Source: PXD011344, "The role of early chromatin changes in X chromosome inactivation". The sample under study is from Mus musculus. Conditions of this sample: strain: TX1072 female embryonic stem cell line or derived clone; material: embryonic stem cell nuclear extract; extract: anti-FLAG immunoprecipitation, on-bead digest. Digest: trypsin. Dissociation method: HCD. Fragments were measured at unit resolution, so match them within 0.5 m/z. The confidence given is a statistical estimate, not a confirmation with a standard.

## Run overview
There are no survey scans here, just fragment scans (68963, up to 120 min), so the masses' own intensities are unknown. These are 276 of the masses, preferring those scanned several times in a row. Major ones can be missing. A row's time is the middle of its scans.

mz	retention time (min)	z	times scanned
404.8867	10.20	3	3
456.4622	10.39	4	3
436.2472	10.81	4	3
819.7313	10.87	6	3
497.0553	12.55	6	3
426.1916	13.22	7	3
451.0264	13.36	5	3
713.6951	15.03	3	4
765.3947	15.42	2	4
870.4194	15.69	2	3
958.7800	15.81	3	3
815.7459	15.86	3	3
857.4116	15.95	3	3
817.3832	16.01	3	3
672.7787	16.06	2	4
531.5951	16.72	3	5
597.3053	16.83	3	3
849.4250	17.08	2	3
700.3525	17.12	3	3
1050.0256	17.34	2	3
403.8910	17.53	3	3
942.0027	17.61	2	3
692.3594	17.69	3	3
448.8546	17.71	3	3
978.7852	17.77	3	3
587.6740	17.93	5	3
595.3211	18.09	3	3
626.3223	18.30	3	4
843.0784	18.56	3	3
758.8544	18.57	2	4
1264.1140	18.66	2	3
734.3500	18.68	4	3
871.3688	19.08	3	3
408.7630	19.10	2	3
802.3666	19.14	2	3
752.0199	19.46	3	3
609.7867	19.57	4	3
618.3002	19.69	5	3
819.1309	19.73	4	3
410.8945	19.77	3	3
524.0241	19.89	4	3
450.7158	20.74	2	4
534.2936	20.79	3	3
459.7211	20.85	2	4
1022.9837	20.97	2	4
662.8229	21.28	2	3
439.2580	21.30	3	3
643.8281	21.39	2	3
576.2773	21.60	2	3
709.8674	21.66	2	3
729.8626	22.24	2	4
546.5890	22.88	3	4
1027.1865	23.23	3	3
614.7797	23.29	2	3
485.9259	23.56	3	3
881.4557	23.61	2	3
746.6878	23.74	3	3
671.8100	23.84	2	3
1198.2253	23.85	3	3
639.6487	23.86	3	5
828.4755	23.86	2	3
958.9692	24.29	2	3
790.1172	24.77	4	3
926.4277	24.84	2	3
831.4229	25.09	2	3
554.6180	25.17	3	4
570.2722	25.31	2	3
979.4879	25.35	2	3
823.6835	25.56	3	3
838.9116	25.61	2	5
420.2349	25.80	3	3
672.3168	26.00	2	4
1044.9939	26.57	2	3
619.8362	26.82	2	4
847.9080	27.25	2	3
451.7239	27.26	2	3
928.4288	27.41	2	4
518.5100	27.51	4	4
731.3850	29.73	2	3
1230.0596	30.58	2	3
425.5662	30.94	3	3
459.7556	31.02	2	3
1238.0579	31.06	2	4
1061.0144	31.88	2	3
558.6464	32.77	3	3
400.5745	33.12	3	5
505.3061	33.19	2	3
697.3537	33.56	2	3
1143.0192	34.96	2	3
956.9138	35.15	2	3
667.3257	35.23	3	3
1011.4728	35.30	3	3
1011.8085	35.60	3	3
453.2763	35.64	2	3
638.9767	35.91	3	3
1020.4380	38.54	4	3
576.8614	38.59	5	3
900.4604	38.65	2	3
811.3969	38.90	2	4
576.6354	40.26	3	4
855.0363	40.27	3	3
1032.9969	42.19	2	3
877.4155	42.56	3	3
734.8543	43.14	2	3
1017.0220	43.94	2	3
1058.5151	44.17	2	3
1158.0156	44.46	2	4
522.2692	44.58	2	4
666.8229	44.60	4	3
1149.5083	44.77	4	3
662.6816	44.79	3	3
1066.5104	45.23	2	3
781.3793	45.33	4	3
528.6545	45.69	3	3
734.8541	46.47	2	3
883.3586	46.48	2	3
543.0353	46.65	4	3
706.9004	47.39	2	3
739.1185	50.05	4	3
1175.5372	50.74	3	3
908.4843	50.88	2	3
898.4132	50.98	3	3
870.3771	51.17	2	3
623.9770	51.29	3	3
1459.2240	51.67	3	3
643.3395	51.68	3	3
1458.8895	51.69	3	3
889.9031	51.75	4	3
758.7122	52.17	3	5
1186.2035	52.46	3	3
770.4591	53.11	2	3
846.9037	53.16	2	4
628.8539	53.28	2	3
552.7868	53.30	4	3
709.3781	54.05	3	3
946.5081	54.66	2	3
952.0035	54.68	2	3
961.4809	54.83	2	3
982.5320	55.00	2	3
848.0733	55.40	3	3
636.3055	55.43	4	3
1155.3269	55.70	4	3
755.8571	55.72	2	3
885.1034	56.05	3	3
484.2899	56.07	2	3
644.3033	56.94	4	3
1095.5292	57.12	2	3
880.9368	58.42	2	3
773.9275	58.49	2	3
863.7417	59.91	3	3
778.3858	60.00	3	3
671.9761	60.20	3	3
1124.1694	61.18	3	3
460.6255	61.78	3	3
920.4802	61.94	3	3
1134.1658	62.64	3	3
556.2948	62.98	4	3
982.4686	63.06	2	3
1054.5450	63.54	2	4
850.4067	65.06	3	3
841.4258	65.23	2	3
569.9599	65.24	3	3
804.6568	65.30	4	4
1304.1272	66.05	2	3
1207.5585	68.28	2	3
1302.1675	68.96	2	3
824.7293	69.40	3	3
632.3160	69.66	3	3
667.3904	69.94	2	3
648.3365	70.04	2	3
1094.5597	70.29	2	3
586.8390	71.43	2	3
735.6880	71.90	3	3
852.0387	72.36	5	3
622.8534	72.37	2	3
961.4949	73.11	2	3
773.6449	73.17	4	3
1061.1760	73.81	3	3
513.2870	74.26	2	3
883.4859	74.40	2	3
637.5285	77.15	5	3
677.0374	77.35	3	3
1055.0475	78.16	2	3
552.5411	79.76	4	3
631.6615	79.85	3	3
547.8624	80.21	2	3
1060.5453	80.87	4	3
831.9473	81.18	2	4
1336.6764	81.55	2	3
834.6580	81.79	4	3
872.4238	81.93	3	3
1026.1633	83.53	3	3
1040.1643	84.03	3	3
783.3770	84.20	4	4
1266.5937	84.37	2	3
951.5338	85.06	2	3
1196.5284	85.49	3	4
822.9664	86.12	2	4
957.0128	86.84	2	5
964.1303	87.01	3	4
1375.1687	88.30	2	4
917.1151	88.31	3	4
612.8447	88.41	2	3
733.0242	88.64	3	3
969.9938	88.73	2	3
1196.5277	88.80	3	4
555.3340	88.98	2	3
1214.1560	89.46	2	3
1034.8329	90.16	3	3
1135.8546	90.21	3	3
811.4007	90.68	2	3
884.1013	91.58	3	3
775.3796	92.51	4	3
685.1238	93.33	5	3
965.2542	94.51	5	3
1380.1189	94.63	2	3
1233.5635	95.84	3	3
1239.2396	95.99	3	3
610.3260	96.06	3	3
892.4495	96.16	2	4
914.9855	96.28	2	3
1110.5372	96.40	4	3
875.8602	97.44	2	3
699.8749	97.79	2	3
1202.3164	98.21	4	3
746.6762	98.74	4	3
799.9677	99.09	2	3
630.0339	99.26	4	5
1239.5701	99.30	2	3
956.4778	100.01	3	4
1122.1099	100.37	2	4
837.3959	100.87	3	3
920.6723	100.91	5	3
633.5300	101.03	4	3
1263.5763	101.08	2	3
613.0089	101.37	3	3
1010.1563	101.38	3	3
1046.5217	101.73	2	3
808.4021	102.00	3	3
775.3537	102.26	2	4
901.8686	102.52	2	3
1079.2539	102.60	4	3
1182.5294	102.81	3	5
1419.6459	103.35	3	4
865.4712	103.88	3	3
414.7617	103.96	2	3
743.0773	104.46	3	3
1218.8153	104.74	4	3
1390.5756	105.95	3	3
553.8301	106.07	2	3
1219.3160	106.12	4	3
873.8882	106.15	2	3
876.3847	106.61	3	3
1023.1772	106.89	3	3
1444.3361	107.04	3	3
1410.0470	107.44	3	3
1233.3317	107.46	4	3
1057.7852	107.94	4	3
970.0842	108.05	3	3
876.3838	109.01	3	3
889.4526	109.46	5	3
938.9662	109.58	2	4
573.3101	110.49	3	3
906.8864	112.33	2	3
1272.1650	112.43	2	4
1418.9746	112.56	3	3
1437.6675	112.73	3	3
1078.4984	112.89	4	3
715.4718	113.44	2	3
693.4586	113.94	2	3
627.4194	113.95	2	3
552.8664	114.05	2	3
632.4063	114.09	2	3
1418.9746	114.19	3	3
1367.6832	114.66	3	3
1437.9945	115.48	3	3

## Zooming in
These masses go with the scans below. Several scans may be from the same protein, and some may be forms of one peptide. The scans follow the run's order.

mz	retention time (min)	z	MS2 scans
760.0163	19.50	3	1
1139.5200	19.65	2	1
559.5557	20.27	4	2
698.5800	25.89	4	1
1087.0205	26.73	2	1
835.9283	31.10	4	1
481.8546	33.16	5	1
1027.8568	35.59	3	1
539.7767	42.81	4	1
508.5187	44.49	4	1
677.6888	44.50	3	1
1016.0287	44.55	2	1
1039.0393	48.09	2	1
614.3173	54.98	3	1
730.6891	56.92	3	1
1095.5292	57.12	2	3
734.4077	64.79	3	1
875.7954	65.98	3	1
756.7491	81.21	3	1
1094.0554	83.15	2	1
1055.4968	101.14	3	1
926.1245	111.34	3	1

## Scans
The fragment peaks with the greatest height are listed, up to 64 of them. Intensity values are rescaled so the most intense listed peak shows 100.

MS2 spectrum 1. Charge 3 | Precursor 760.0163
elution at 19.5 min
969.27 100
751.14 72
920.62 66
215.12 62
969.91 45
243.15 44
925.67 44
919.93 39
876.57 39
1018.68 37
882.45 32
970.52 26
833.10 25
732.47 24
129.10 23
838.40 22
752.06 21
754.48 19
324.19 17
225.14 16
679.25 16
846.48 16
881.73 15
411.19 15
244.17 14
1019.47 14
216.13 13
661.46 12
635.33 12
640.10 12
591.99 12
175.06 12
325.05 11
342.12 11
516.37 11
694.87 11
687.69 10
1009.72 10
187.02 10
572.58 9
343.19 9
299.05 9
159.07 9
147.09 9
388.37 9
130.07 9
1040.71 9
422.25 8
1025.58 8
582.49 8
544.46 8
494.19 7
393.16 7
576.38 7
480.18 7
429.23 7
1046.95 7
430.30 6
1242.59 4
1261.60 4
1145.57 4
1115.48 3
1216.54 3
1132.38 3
Interpretation: ELVSSSSSGSDSDS(+79.97)EVEKKLK
Conf.: moderate, 75%
Competing matches: ELVSSSSSGSDS(+79.97)DSEVEKKLK (very weak, 10%)
From: Activated RNA polymerase II transcriptional coactivator p15 (Sub1, P11031)
Matched peaks (first sequence): y1-H2O = 129.10; y1 = 147.09; a2 = 215.12; b2-H2O = 225.14; b2 = 243.15; b3-H2O = 324.19; b3 = 342.12; y3 = 388.37; b4-H2O = 411.19; b4 = 429.23; y4 or b5 = 516.37; y11 2+ = 679.25; y13 2+ = 751.14; b17-H3PO4 2+ or y16-H3PO4 2+ = 833.10; y15 2+ = 838.40; y17-H3PO4 2+ = 876.57; b17 2+ or y16 2+ = 881.73; y18-H3PO4 2+ = 919.93; y17 2+ = 925.67; y18 2+ = 969.27; y19-H3PO4 2+ = 969.91; y19 2+ = 1018.68; y8 = 1040.71; y10 = 1242.59

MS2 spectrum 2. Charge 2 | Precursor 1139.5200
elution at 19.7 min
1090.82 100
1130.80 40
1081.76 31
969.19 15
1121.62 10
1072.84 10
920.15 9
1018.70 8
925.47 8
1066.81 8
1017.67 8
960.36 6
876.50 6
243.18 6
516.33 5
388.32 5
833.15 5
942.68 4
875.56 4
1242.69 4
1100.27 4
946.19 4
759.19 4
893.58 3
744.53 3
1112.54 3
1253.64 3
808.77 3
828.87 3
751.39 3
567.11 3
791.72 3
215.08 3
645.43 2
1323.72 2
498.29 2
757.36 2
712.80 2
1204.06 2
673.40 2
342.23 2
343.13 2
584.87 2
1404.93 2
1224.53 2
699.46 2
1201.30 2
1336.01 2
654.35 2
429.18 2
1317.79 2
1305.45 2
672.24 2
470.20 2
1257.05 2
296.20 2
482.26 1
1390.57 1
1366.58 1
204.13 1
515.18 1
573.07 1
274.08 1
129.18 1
Interpretation: ELVSSSSSGSDS(+79.97)DSEVEKKLK
Conf.: weak, 60%
Competing matches: ELVSSSSSGSDSDS(+79.97)EVEKKLK (very weak, 30%)
From: Activated RNA polymerase II transcriptional coactivator p15 (Sub1, P11031)
Matched peaks (first sequence): a2 = 215.08; b3 = 342.23; y3 = 388.32; b5-H2O = 498.29; y5 = 645.43; y6 = 744.53; y13 2+ = 751.39; y16-H3PO4 2+ = 833.15; y17-H3PO4 2+ = 876.50; y18-H3PO4 2+ = 920.15; y17 2+ = 925.47; y8-H2O = 942.68; y18 2+ = 969.19; b20-H3PO4 2+ = 1017.67; y19 2+ = 1018.70; b20 2+ or y20-NH3 2+ = 1066.81; precursor-H3PO4 2+ = 1090.82; precursor-H2O 2+ = 1130.80; y10 = 1242.69

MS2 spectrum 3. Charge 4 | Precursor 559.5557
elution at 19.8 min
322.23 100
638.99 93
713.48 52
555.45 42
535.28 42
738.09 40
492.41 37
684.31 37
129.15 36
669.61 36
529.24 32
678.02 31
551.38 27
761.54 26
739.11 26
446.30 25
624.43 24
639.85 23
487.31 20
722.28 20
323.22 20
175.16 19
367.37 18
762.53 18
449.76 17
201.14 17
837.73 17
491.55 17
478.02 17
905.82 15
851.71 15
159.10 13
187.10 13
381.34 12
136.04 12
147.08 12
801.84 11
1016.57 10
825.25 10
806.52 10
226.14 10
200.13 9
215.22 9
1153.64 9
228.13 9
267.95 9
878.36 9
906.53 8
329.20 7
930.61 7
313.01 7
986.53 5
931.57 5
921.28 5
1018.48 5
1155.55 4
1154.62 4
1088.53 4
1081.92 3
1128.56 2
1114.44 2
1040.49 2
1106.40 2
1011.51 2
Interpretation: LRGPSLHHGRPHLGSVPDFR
Conf.: very strong, 99%
Competing matches: nothing close
From: Liprin-alpha 1 (Ppfia1, B8QI33)
Matched peaks: y1 = 175.16; y4 2+ = 267.95; b6 2+ = 313.01; y2 = 322.23; b7 2+ = 381.34; b13 3+ = 487.31; y13 3+ = 492.41; b15 3+ = 535.28; precursor-H2O 4+ = 555.45; b6 = 624.43; b18 3+ = 638.99; y12 2+ = 669.61; y13 2+ = 738.09; b7 = 761.54; b15 2+ = 801.84; y14 2+ = 806.52; b16 2+ = 851.71; y16 2+ = 906.53

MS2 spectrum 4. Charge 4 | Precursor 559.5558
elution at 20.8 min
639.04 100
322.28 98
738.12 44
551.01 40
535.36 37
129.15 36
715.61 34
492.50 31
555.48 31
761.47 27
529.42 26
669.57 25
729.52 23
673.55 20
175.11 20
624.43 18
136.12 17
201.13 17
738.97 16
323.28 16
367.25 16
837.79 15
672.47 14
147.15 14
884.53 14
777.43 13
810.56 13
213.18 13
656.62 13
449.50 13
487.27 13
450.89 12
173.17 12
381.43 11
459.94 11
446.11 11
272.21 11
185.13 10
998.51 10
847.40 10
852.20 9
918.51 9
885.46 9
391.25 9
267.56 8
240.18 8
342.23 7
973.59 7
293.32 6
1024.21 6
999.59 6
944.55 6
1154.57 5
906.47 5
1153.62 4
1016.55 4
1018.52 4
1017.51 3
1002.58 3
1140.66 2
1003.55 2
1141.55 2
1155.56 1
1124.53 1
Same precursor as scan 3. Recurring here: scan 3's b18 3+, y1, y2, y4 2+, y12 2+, y13 2+, y13 3+ and y16 2+.
Interpretation: LRGPSLHHGRPHLGSVPDFR
Conf.: very strong, 99%
Competing matches: nothing close
From: Liprin-alpha 1 (Ppfia1, B8QI33)
Matched peaks: y1 = 175.11; y4 2+ = 267.56; y2 = 322.28; b7 2+ = 381.43; y8 2+ = 446.11; b13 3+ = 487.27; y13 3+ = 492.50; b15 3+ = 535.36; precursor-H2O 4+ = 555.48; b6 = 624.43; b18 3+ = 639.04; y12 2+ = 669.57; b12 2+ = 673.55; y13 2+ = 738.12; b7 = 761.47; y7 = 777.43; y16 2+ = 906.47; y10 = 1124.53

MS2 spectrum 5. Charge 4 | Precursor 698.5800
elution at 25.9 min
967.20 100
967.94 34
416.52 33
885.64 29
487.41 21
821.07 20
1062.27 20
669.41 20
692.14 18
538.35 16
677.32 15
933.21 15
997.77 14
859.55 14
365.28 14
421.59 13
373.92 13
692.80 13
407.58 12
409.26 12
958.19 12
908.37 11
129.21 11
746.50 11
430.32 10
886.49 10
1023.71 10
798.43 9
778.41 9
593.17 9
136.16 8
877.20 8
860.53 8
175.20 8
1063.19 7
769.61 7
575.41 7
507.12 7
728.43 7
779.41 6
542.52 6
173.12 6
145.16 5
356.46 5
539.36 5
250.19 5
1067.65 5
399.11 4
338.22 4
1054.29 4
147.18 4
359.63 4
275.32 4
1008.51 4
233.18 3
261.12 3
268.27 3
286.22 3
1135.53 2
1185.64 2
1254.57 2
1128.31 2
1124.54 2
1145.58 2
Interpretation: KRPYNSIYETREPTEEEMEAYR
Conf.: very strong, 99%
Competing matches: nothing close
From: Pre-mRNA-splicing factor SLU7 (Slu7, Q8BHJ9)
Matched peaks: Y immonium = 136.16; y1 = 175.20; b2-NH3 = 268.27; y2 = 338.22; b3-NH3 = 365.28; b6 2+ = 373.92; y3 = 409.26; b7 2+ = 430.32; y4 = 538.35; y4 isotope = 539.36; y5 = 669.41; b6-H2O = 728.43; b6 = 746.50; b12 2+ = 769.61; y6 = 798.43; y13 2+ = 821.07; b7 = 859.55; b7 isotope = 860.53; y14 2+ = 885.64; b15 2+ = 933.21; y15-H2O 2+ = 958.19; y15 2+ = 967.20; b16 2+ = 997.77; y16 2+ = 1023.71; b17 2+ = 1062.27; y10 = 1254.57

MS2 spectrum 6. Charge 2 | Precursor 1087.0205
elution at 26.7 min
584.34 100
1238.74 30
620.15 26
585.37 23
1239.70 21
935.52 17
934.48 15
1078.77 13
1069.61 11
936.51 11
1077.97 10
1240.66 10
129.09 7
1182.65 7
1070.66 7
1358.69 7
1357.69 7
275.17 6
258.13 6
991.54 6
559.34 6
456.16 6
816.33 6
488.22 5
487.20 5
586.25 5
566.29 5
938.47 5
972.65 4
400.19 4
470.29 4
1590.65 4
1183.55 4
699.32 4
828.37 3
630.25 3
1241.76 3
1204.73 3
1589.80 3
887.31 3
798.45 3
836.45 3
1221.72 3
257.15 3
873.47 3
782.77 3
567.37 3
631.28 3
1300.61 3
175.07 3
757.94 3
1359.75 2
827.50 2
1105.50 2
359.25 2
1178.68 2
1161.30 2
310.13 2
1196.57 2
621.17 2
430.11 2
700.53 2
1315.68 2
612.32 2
Interpretation: TEKEAAGEGPVLYEDPPDQK
Conf.: very strong, 99%
Competing matches: nothing close
From: DNA repair nuclease/redox regulator APEX1 (Apex1, P28352)
Matched peaks: y1-H2O = 129.09; y2-H2O = 257.15; y2-NH3 = 258.13; y2 = 275.17; b3 = 359.25; y4 = 487.20; b4 = 488.22; b5 = 559.34; y5-H2O = 566.29; y5 = 584.34; y5 isotope = 585.37; b6-H2O = 612.32; b6 = 630.25; y6 = 699.32; b8-H2O = 798.45; b8 = 816.33; y7 = 828.37; b9 = 873.47; y8 = 991.54; b11 = 1069.61; b11 isotope = 1070.66; precursor-H2O 2+ = 1077.97; precursor-NH3 2+ = 1078.77; b12 = 1182.65; b12 isotope = 1183.55; y11 = 1300.61; y12 = 1357.69; b15 = 1589.80

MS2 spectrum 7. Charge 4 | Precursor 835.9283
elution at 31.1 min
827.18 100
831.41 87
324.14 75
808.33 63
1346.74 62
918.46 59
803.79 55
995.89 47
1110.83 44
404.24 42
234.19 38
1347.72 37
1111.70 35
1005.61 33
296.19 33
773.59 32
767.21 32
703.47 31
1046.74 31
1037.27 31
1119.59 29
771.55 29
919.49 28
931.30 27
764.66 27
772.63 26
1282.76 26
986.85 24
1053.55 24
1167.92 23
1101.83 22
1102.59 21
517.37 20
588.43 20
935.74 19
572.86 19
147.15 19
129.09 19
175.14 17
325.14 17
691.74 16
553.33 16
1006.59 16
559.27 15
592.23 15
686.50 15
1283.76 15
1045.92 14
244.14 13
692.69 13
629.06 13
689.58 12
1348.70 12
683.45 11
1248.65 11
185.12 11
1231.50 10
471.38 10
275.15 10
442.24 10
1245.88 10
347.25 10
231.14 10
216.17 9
Interpretation: EKGRPGPLGKESPGQVGVSETENSSQDALGLSK isolated at M+2
Conf.: very strong, 98%
Competing matches: nothing close
From: Liprin-alpha 1 (Ppfia1, B8QI33)
Matched peaks: y1-H2O = 129.09; y1 = 147.15; y2-H2O = 216.17; y2 = 234.19; y3 = 347.25; y4 = 404.24; b4 = 471.38; y5 = 517.37; b17 3+ = 559.27; y6 = 588.43; b18 3+ = 592.23; y7 = 703.47; y8 = 831.41; y9 = 918.46; y9 isotope = 919.49; b19 2+ = 931.30; b20 2+ = 995.89; y10 = 1005.61; y10 isotope = 1006.59; b21-H2O 2+ = 1037.27; b22-H2O 2+ = 1101.83; b22 2+ = 1110.83; y11 = 1119.59; b23 2+ = 1167.92; b25-H2O 2+ = 1245.88; y12 = 1248.65

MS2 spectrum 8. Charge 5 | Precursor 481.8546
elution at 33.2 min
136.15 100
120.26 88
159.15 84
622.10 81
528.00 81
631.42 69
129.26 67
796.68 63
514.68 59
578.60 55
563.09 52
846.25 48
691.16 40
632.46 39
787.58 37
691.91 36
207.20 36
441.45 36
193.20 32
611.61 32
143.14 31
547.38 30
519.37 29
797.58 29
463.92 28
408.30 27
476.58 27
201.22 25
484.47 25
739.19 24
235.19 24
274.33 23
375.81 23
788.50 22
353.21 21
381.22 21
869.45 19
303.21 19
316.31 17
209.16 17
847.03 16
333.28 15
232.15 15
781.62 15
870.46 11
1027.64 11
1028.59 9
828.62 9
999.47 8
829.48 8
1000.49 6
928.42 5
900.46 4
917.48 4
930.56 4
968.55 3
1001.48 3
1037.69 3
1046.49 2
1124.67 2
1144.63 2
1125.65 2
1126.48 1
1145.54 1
Interpretation: FSVADGHVDAYSTSAVLRRPQK isolated at M+1
Conf.: very strong, 99%
Competing matches: nothing close
From: Liprin-alpha 1 (Ppfia1, B8QI33)
Matched peaks: F immonium = 120.26; Y immonium = 136.15; a2 = 207.20; b2 = 235.19; b3-H2O = 316.31; y8 2+ = 484.47; y9 2+ or y4 = 528.00; y10 2+ = 578.60; y11 2+ = 622.10; y19 3+ = 691.16; y13 2+ = 739.19; y14 2+ = 796.68; y15 2+ = 846.25; a9 = 900.46; b9 = 928.42; b10 = 999.47; y9-NH3 = 1037.69

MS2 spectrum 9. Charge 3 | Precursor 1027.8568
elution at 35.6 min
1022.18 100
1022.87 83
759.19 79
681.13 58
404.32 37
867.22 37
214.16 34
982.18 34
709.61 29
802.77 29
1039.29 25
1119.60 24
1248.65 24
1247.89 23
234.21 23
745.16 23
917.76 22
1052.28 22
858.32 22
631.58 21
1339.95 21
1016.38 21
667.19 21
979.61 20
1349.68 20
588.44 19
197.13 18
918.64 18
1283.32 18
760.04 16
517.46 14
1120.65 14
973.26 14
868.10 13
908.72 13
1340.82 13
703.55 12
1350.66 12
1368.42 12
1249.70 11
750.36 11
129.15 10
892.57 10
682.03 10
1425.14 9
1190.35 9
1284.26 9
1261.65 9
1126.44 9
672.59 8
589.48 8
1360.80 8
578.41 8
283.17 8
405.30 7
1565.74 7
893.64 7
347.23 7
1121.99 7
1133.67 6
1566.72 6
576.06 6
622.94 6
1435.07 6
Interpretation: GRPGPLGKESPGQVGVSETENSSQDALGLSK
Conf.: very strong, 99%
Competing matches: nothing close
From: Liprin-alpha 1 (Ppfia1, B8QI33)
Matched peaks: y1-H2O = 129.15; b2-NH3 = 197.13; b2 = 214.16; y2 = 234.21; a3 = 283.17; y3 = 347.23; y4 = 404.32; y4 isotope = 405.30; y5 = 517.46; b6 = 578.41; y6 = 588.44; y6 isotope = 589.48; b13 2+ = 631.58; b14 2+ = 681.13; y7 = 703.55; b15 2+ = 709.61; b16 2+ = 759.19; b17 2+ = 802.77; b18 2+ = 867.22; b9 = 892.57; b9 isotope = 893.64; b19-H2O 2+ = 908.72; b19 2+ = 917.76; b20-H2O 2+ or b30-H2O 3+ = 973.26; b10 = 979.61; b20 2+ = 982.18; precursor-H2O 3+ = 1022.18; b21 2+ = 1039.29; y21 2+ = 1052.28; y11 = 1119.60; y11 isotope = 1120.65; b23 2+ = 1126.44; b12 = 1133.67; b24 2+ = 1190.35; b25 2+ = 1247.89; y12 = 1248.65; y12 isotope = 1249.70; b13 = 1261.65; b26 2+ = 1283.32; b27 2+ = 1339.95; y13 = 1349.68; y13 isotope = 1350.66; b14 = 1360.80; b28 2+ = 1368.42; b29 2+ = 1425.14; y29 2+ = 1435.07; y15 = 1565.74; y15 isotope = 1566.72

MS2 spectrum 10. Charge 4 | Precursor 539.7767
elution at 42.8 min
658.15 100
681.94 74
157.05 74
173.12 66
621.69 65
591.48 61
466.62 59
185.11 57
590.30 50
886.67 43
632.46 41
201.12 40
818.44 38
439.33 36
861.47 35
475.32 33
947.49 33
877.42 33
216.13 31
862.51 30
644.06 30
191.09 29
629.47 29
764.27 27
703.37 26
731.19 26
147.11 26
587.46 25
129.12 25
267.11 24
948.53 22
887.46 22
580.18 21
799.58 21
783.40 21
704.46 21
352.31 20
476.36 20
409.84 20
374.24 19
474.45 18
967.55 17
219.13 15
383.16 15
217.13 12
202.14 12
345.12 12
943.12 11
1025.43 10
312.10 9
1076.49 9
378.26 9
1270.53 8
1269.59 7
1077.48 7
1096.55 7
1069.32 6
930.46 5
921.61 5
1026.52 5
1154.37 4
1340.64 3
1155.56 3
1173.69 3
Interpretation: LASLSSHAAELEEDLDTARK
Conf.: very strong, 99%
Competing matches: nothing close
From: Liprin-alpha 1 (Ppfia1, B8QI33)
Matched peaks: y1-H2O = 129.12; y1 = 147.11; a2 = 157.05; b2 = 185.11; y6 2+ = 352.31; y3 = 374.24; y7 2+ = 409.84; y8 2+ = 474.45; y4 = 475.32; y5 = 590.30; y16 3+ = 591.48; y18 3+ = 658.15; y19 3+ = 681.94; y6 = 703.37; y13 2+ = 731.19; y14 2+ = 799.58; y7 = 818.44; y16 2+ = 886.67; y8-NH3 = 930.46; y17 2+ = 943.12; y8 = 947.49; y8 isotope = 948.53; b10 = 967.55; y9 = 1076.49; y9 isotope = 1077.48

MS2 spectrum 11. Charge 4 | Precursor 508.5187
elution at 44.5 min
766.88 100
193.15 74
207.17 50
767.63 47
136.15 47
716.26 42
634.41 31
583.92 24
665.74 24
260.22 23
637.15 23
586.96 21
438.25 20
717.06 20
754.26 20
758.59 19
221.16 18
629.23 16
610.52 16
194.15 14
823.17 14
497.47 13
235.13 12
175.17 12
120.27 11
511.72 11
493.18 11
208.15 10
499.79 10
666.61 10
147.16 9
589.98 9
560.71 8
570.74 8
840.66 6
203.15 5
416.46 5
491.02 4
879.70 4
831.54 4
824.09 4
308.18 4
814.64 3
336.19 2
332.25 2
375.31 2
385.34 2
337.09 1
Interpretation: MAALEDKNSLLREVENAK
Conf.: very strong, 98%
Competing matches: nothing close
From: Liprin-alpha 1 (Ppfia1, B8QI33)
Matched peaks: y1 = 147.16; a2 = 175.17; b2 = 203.15; y3 = 332.25; y10-H2O 2+ = 570.74; y15 3+ = 586.96; y16 3+ = 610.52; b17 3+ = 629.23; y17 3+ = 634.41; y11 2+ = 637.15; y13 2+ = 758.59; y14 2+ = 823.17; y15 2+ = 879.70

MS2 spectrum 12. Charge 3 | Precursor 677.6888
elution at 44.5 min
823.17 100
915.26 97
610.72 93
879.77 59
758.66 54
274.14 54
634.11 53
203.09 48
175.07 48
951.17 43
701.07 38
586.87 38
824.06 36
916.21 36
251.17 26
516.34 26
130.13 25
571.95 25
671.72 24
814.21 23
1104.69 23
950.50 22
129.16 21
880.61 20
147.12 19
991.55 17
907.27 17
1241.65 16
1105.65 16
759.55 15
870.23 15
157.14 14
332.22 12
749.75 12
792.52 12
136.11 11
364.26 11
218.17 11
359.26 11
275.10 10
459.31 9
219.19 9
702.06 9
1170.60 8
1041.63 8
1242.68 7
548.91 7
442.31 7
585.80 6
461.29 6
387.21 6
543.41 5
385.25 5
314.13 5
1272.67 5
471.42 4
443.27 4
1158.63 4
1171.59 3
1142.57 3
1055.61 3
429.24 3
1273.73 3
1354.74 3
The same neutral mass as scan 11, in a different charge state and at about the same time. The peaks in common include scan 11's y1, y3, y13 2+, y14 2+, y15 2+, y15 3+, y16 3+ and y17 3+.
Interpretation: MAALEDKNSLLREVENAK
Conf.: very strong, 99%
Competing matches: nothing close
From: Liprin-alpha 1 (Ppfia1, B8QI33)
Matched peaks: y1-H2O = 129.16; y1-NH3 = 130.13; y1 = 147.12; a2 = 175.07; b2 = 203.09; y2 = 218.17; b3 = 274.14; y3-H2O = 314.13; y3 = 332.22; a4 = 359.26; b4 = 387.21; y4 = 461.29; b5 = 516.34; y15 3+ = 586.87; y16 3+ = 610.72; y17 3+ = 634.11; y12 2+ = 701.07; y13 2+ = 758.66; y14 2+ = 823.17; y15 2+ = 879.77; b16 2+ = 907.27; y16 2+ = 915.26; y17 2+ = 950.50; b10-H2O = 1055.61; y10 = 1158.63; y11 = 1272.67; y11 isotope = 1273.73

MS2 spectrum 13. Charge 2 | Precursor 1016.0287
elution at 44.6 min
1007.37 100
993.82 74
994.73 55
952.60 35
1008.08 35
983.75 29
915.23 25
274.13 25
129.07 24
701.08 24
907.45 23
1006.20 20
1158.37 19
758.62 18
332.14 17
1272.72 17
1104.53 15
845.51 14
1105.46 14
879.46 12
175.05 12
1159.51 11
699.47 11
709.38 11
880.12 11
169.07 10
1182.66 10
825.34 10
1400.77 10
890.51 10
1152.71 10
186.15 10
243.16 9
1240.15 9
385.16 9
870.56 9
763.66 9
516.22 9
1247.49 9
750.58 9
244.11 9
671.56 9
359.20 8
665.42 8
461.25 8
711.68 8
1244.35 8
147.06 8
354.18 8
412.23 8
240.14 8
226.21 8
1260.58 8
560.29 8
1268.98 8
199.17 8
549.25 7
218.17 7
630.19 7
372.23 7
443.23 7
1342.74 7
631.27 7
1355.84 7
Same neutral mass as scan 12, in a different charge state and at about the same time. Recurring here: scan 12's y2, y3, y4, y11, y12 2+, y13 2+, y15 2+ and y16 2+.
Interpretation: MAALEDKNSLLREVENAK
Conf.: very strong, 99%
Competing matches: nothing close
From: Liprin-alpha 1 (Ppfia1, B8QI33)
Matched peaks: y1-H2O = 129.07; y1 = 147.06; a2 = 175.05; y2 = 218.17; b3 = 274.13; y3 = 332.14; a4 = 359.20; y4-H2O = 443.23; y4 = 461.25; b5 = 516.22; y5 = 560.29; y12 2+ = 701.08; y13 2+ = 758.62; y7 = 845.51; y15 2+ = 879.46; y16 2+ = 915.23; precursor-H2O 2+ = 1007.37; y11 = 1272.72; b12 = 1342.74; y12 = 1400.77

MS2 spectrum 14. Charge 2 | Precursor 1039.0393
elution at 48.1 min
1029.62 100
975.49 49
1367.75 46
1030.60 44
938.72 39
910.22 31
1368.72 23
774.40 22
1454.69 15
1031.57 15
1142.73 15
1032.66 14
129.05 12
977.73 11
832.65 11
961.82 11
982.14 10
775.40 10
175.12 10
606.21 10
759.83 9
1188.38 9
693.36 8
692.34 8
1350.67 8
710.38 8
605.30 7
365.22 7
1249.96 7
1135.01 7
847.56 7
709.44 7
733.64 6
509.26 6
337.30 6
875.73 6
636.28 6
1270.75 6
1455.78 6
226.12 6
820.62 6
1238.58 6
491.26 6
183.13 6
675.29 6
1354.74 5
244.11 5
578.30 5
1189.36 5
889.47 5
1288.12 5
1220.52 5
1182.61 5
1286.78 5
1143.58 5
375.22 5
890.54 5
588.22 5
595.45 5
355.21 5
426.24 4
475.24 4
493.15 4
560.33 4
Interpretation: SNGPGPISPQLPGTPSSQTVR
Conf.: very strong, 99%
Competing matches: nothing close
From: SOSS complex subunit B2 (Nabp1, Q8BGW5)
Matched peaks: y1 = 175.12; y3 = 375.22; b6-NH3 = 493.15; a7 = 595.45; b7-H2O = 605.30; b7-NH3 = 606.21; b8-H2O = 692.34; b8-NH3 = 693.36; b8 = 710.38; y7 = 774.40; y7 isotope = 775.40; y18 2+ = 910.22; y19 2+ = 938.72; y10 = 1029.62; y10 isotope = 1030.60; y11 = 1142.73; y11 isotope = 1143.58; y12 = 1270.75; b14-NH3 = 1286.78; y13-NH3 = 1350.67; y13 = 1367.75; y13 isotope = 1368.72; y14 = 1454.69; y14 isotope = 1455.78

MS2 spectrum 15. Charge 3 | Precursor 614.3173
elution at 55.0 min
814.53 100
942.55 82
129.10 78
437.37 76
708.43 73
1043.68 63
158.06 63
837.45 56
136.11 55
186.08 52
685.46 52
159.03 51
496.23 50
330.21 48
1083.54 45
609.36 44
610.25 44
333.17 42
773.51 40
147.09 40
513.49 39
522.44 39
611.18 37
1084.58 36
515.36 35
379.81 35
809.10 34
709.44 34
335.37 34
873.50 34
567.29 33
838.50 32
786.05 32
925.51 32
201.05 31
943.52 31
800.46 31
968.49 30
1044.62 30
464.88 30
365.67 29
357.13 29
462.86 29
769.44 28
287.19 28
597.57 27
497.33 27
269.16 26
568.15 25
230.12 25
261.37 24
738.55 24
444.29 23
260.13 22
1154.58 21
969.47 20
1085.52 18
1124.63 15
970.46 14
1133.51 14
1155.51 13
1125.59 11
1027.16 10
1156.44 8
Interpretation: RKGPTFADMEVLYWK
Conf.: very strong, 99%
Competing matches: nothing close
From: Condensin-2 complex subunit H2 (Ncaph2, Q8BSP2)
Matched peaks: a1 or y1-H2O = 129.10; Y immonium = 136.11; y1 = 147.09; y2 = 333.17; b7 2+ = 379.81; b8 2+ = 437.37; y3 = 496.23; b10 2+ = 567.29; y4 = 609.36; y5 = 708.43; y5 isotope = 709.44; y6 = 837.45; y6 isotope = 838.50; b8 = 873.50; y7 = 968.49; y7 isotope = 969.47; y8 = 1083.54; y8 isotope = 1084.58; b10 = 1133.51; y9 = 1154.58; y9 isotope = 1155.51

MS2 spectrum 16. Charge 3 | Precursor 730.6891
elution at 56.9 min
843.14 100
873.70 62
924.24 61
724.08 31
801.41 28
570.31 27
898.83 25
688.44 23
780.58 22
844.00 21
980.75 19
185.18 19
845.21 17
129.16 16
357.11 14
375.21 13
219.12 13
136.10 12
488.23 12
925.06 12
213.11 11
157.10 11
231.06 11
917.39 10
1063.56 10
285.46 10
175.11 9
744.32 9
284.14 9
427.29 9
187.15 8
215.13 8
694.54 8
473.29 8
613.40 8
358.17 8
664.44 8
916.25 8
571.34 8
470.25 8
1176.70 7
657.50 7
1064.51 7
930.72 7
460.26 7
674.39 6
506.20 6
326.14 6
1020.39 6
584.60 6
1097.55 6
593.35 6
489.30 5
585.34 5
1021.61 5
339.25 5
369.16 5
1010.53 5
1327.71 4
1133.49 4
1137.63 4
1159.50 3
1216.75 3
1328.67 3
Interpretation: SMSSIPPYPASSLAGSSPPGSGR
Conf.: strong, 90%
Competing matches: nothing close
From: Liprin-alpha 1 (Ppfia1, B8QI33)
Matched peaks: Y immonium = 136.10; y1-H2O = 157.10; y1 = 175.11; y2-NH3 = 215.13; b2 = 219.12; b4-H2O = 375.21; y5 = 473.29; b5-H2O = 488.23; b5 = 506.20; y6 = 570.31; y6 isotope = 571.34; b6-H2O = 585.34; y7 = 657.50; y15 2+ = 664.44; b15 2+ = 724.08; y8 = 744.32; y9 = 801.41; y18 2+ = 843.14; y13 = 1159.50; y15 = 1327.71; y15 isotope = 1328.67

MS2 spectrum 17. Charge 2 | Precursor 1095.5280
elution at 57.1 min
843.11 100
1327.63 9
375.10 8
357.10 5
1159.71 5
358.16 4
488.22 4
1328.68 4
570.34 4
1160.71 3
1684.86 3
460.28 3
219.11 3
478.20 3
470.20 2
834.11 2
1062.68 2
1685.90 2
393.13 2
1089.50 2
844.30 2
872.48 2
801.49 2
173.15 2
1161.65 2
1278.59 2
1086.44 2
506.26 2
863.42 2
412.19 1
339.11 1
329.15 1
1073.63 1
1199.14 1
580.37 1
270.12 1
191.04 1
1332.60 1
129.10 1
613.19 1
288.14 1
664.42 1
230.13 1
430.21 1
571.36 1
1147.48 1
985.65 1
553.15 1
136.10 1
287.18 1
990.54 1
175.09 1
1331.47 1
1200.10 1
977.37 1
Same neutral mass as scan 16, in a different charge state and at about the same time. The peaks in common include scan 16's b2, y6, y13, y15 and y18 2+.
Interpretation: SMSSIPPYPASSLAGSSPPGSGR
Conf.: strong, 90%
Competing matches: nothing close
From: Liprin-alpha 1 (Ppfia1, B8QI33)
Matched peaks: Y immonium = 136.10; b2 = 219.11; b3-H2O = 288.14; b4-H2O = 375.10; b4 = 393.13; a5 = 478.20; b5-H2O = 488.22; y6 = 570.34; y6 isotope = 571.36; y18-H2O 2+ = 834.11; y18 2+ = 843.11; y10 = 872.48; y13 = 1159.71; y13 isotope = 1160.71; y15 = 1327.63; y15 isotope = 1328.68; y18 = 1684.86; y18 isotope = 1685.90

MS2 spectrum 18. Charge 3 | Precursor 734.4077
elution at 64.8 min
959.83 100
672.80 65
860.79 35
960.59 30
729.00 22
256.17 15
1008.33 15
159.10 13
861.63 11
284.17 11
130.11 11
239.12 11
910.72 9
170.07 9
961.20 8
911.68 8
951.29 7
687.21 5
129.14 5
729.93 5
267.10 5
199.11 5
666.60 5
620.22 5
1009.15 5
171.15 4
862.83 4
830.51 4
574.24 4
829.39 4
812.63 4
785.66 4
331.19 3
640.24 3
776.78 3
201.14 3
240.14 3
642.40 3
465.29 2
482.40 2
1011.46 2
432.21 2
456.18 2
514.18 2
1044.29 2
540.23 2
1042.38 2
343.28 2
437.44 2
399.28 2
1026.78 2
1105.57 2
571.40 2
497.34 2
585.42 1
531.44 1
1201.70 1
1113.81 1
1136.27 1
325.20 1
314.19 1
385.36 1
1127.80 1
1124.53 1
Interpretation: WPPTPAPRPSTSLGNPLTALK
Conf.: very strong, 99%
Competing matches: nothing close
From: SH3KBP1-binding protein 1 (Shkbp1, Q6P7W2)
Matched peaks: y1-H2O = 129.14; y1-NH3 = 130.11; W immonium = 159.10; a2 = 256.17; b2 = 284.17; y3 = 331.19; y4 = 432.21; b4 = 482.40; y17 3+ = 574.24; y19 3+ = 640.24; y6 = 642.40; y20 3+ = 672.80; y15 2+ = 776.78; y17 2+ = 860.79; y18 2+ = 910.72; y19 2+ = 959.83; y20 2+ = 1008.33; y12 = 1201.70

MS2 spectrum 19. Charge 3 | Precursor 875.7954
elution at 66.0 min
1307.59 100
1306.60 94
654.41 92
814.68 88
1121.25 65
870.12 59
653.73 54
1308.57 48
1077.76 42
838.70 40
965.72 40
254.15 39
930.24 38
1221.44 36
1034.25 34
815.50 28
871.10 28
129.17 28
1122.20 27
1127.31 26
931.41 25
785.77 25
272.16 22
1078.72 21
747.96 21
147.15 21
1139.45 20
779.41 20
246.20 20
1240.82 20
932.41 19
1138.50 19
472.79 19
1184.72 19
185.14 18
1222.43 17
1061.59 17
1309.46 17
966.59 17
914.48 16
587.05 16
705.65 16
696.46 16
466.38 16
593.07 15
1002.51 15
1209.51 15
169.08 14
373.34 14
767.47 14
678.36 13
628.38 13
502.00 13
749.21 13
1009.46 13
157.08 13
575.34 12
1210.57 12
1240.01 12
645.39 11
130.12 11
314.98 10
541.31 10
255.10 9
Relative to scan 10, this peptide measures about 469.29 Da heavier. Shared peaks include that scan's b2 and y1. Moved by the same mass, divided by the ion's charge: that scan's y6 2+ to 587.05 (y10 2+ here), y13 2+ to 965.72 (y17 2+ here), y14 2+ to 1034.25 (y18 2+ here), y16 2+ to 1121.25 (y20 2+ here), y16 3+ to 747.96 (y20 3+ here).
Interpretation: LASLSSHAAELEEDLDTARKDLIK
Conf.: very strong, 99%
Competing matches: nothing close
From: Liprin-alpha 1 (Ppfia1, B8QI33)
Matched peaks: y1-H2O = 129.17; y1 = 147.15; a2 = 157.08; b2 = 185.14; b3-H2O = 254.15; b3 = 272.16; y3 = 373.34; y10 2+ = 587.05; b7-H2O = 678.36; b7 = 696.46; y20 3+ = 747.96; b8 = 767.47; y21 3+ = 785.77; y22 3+ = 814.68; precursor-H2O 3+ = 870.12; y16 2+ = 930.24; y17 2+ = 965.72; y18 2+ = 1034.25; y19 2+ = 1077.76; y20 2+ = 1121.25; b21 2+ = 1127.31; b12 = 1209.51; b12 isotope = 1210.57; y22 2+ = 1221.44; b23 2+ = 1240.01

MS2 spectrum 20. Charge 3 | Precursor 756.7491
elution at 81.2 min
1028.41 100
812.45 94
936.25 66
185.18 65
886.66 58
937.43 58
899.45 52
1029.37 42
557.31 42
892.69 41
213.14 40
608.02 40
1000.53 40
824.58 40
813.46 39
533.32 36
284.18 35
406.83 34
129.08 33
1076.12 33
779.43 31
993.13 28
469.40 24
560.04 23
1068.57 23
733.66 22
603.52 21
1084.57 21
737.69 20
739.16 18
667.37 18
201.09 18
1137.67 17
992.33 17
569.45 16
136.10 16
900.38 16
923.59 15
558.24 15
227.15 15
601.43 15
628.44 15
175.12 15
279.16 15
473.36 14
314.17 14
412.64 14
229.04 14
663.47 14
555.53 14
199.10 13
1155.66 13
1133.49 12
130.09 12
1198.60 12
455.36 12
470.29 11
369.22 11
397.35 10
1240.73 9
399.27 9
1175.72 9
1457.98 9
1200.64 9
Interpretation: LRLAIQEIMSLTSPSAPPTSR
Conf.: very strong, 99%
Competing matches: nothing close
From: Liprin-alpha 1 (Ppfia1, B8QI33)
Matched peaks: b2 2+ = 136.10; y1 = 175.12; y5 2+ = 279.16; b5 2+ = 284.18; y8 2+ = 406.83; b8 2+ = 469.40; y5 = 557.31; y5 isotope = 558.24; b10-H2O 2+ = 569.45; y6 = 628.44; y8 = 812.45; y8 isotope = 813.46; b7 = 824.58; y9 = 899.45; y9 isotope = 900.38; y10 = 1000.53; b9 = 1068.57; b10-H2O = 1137.67; b10 = 1155.66; y12 = 1200.64

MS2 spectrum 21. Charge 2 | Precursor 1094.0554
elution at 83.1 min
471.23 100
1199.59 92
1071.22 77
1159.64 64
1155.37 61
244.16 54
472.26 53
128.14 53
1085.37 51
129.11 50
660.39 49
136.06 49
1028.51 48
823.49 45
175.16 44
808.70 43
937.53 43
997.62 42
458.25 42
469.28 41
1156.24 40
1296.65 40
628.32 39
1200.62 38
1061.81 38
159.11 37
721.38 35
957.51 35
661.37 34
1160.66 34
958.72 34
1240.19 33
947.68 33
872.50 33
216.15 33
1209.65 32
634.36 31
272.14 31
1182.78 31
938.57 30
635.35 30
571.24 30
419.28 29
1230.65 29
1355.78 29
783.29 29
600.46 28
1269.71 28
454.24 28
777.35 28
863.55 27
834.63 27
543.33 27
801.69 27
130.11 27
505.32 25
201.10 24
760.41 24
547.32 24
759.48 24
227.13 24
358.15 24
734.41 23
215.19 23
Interpretation: GLDWVKEEAPDILCLQETK
Conf.: strong, 90%
Competing matches: nothing close
From: DNA repair nuclease/redox regulator APEX1 (Apex1, P28352)
Matched peaks: W immonium = 159.11; b4-H2O = 454.24; y4 = 505.32; a5 = 543.33; b5 = 571.24; y5-H2O = 600.46; y6 = 721.38; y7 = 834.63; y8 = 947.68; b8 = 957.51; b9 = 1028.51; precursor-H2O 2+ = 1085.37; y10 = 1159.64; y10 isotope = 1160.66; y11 = 1230.65

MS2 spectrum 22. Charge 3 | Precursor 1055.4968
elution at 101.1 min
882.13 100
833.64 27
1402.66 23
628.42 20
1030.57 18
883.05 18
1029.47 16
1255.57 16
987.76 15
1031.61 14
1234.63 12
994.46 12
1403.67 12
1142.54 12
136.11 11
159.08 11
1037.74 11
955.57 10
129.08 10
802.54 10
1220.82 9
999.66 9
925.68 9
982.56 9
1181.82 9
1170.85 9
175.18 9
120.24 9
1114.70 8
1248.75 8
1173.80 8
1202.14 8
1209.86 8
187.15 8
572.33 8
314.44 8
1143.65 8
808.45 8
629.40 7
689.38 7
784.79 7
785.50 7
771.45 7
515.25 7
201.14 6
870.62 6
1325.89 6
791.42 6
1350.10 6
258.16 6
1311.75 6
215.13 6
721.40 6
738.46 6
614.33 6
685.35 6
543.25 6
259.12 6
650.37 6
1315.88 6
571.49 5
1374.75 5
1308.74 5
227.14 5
Interpretation: RTPADDEEDILFPPPTLTDEDFSPFGSR
Conf.: strong, 90%
Competing matches: nothing close
From: WASH complex subunit 2 (Washc2, Q6PGL7)
Matched peaks: F immonium = 120.24; a1 = 129.08; y1 = 175.18; b2 = 258.16; b9 2+ = 515.25; b11 2+ or a6 = 628.42; y6 = 650.37; y14 2+ = 784.79; b7 = 785.50; y15 2+ = 833.64; y16 2+ = 882.13; y17 2+ = 955.57; b9 = 1029.47; b10 = 1142.54; b10 isotope = 1143.65; y21-H2O 2+ = 1181.82; b11 = 1255.57; b24 2+ = 1350.10; a12 = 1374.75; b12 = 1402.66; b12 isotope = 1403.67

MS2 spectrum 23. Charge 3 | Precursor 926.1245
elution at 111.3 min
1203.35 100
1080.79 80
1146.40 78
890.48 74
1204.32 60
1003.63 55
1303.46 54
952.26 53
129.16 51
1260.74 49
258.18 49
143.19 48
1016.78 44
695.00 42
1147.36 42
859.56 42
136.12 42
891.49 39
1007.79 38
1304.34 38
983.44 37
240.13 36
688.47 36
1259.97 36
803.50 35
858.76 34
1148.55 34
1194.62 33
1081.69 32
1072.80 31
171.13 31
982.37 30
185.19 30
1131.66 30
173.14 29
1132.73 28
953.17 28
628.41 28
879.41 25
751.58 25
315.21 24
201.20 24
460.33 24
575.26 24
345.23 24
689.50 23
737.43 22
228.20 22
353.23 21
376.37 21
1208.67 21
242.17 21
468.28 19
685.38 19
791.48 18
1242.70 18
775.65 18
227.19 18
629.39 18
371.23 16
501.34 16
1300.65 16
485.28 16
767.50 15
Interpretation: GISLNMEQWSQLKEQISDIDDAVR isolated at M+1
Conf.: weak, 50%
Competing matches: GISLNMEQ(+0.98)WSQLKEQISDIDDAVR (very weak, 20%); GISLNMEQWSQ(+0.98)LKEQISDIDDAVR (very weak, 15%)
From: Activated RNA polymerase II transcriptional coactivator p15 (Sub1, P11031)
Matched peaks (first sequence): a2 = 143.19; b2 = 171.13; y3 2+ = 173.14; b3 = 258.18; y3 = 345.23; b4-H2O = 353.23; b4 = 371.23; y4 = 460.33; b5-NH3 = 468.28; b5 = 485.28; y13 3+ = 501.34; y5 = 575.26; y6 = 688.47; y12 2+ = 695.00; y13 2+ = 751.58; y7 = 803.50; y8 = 890.48; y8 isotope = 891.49; y16 2+ = 952.26; y9 = 1003.63; y18 2+ = 1080.79; y10 = 1131.66; y19 2+ = 1146.40; y20 2+ = 1203.35; y11-H2O or b22-H2O 2+ = 1242.70; y21 2+ = 1259.97; y11 = 1260.74; y22 2+ = 1303.46

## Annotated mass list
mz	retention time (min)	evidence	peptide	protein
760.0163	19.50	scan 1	ELVSSSSSGSDSDS(+79.97)EVEKKLK (site uncertain)	Sub1
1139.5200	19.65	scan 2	ELVSSSSSGSDS(+79.97)DSEVEKKLK (site uncertain)	Sub1
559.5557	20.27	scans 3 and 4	LRGPSLHHGRPHLGSVPDFR	Ppfia1
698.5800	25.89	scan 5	KRPYNSIYETREPTEEEMEAYR	Slu7
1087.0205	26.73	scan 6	TEKEAAGEGPVLYEDPPDQK	Apex1
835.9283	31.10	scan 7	EKGRPGPLGKESPGQVGVSETENSSQDALGLSK isolated at M+2	Ppfia1
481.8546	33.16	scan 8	FSVADGHVDAYSTSAVLRRPQK isolated at M+1	Ppfia1
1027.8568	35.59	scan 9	GRPGPLGKESPGQVGVSETENSSQDALGLSK	Ppfia1
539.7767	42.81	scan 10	LASLSSHAAELEEDLDTARK	Ppfia1
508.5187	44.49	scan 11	MAALEDKNSLLREVENAK	Ppfia1
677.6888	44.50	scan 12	MAALEDKNSLLREVENAK	Ppfia1
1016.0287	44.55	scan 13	MAALEDKNSLLREVENAK	Ppfia1
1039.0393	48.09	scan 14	SNGPGPISPQLPGTPSSQTVR	Nabp1
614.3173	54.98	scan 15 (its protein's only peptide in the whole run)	RKGPTFADMEVLYWK	Ncaph2 (rests on one peptide)
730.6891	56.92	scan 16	SMSSIPPYPASSLAGSSPPGSGR	Ppfia1
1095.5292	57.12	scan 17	SMSSIPPYPASSLAGSSPPGSGR	Ppfia1
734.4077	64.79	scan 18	WPPTPAPRPSTSLGNPLTALK	Shkbp1
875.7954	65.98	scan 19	LASLSSHAAELEEDLDTARKDLIK	Ppfia1
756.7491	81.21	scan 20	LRLAIQEIMSLTSPSAPPTSR	Ppfia1
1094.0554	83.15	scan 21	GLDWVKEEAPDILCLQETK	Apex1
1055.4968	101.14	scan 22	RTPADDEEDILFPPPTLTDEDFSPFGSR	Washc2
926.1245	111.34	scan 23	GISLNMEQWSQLKEQISDIDDAVR isolated at M+1 (modification uncertain)	Sub1

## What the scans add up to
- Scans 1, 2 and 23: 2 peptides of Activated RNA polymerase II transcriptional coactivator p15 (Sub1, P11031). These scans cover residues 6-26 and 102-125 of its 127 residues.
- Scans 3, 4, 7, 8, 9, 10, 11, 12, 13, 16, 17, 19 and 20: 9 peptides of Liprin-alpha 1 (Ppfia1, B8QI33). These scans cover residues 272-295, 494-511, 540-581, 701-723, 849-881 and 968-988 of its 1267 residues.
- Scans 6 and 21: 2 peptides of DNA repair nuclease/redox regulator APEX1 (Apex1, P28352). These scans cover residues 32-51 and 79-97 of its 317 residues.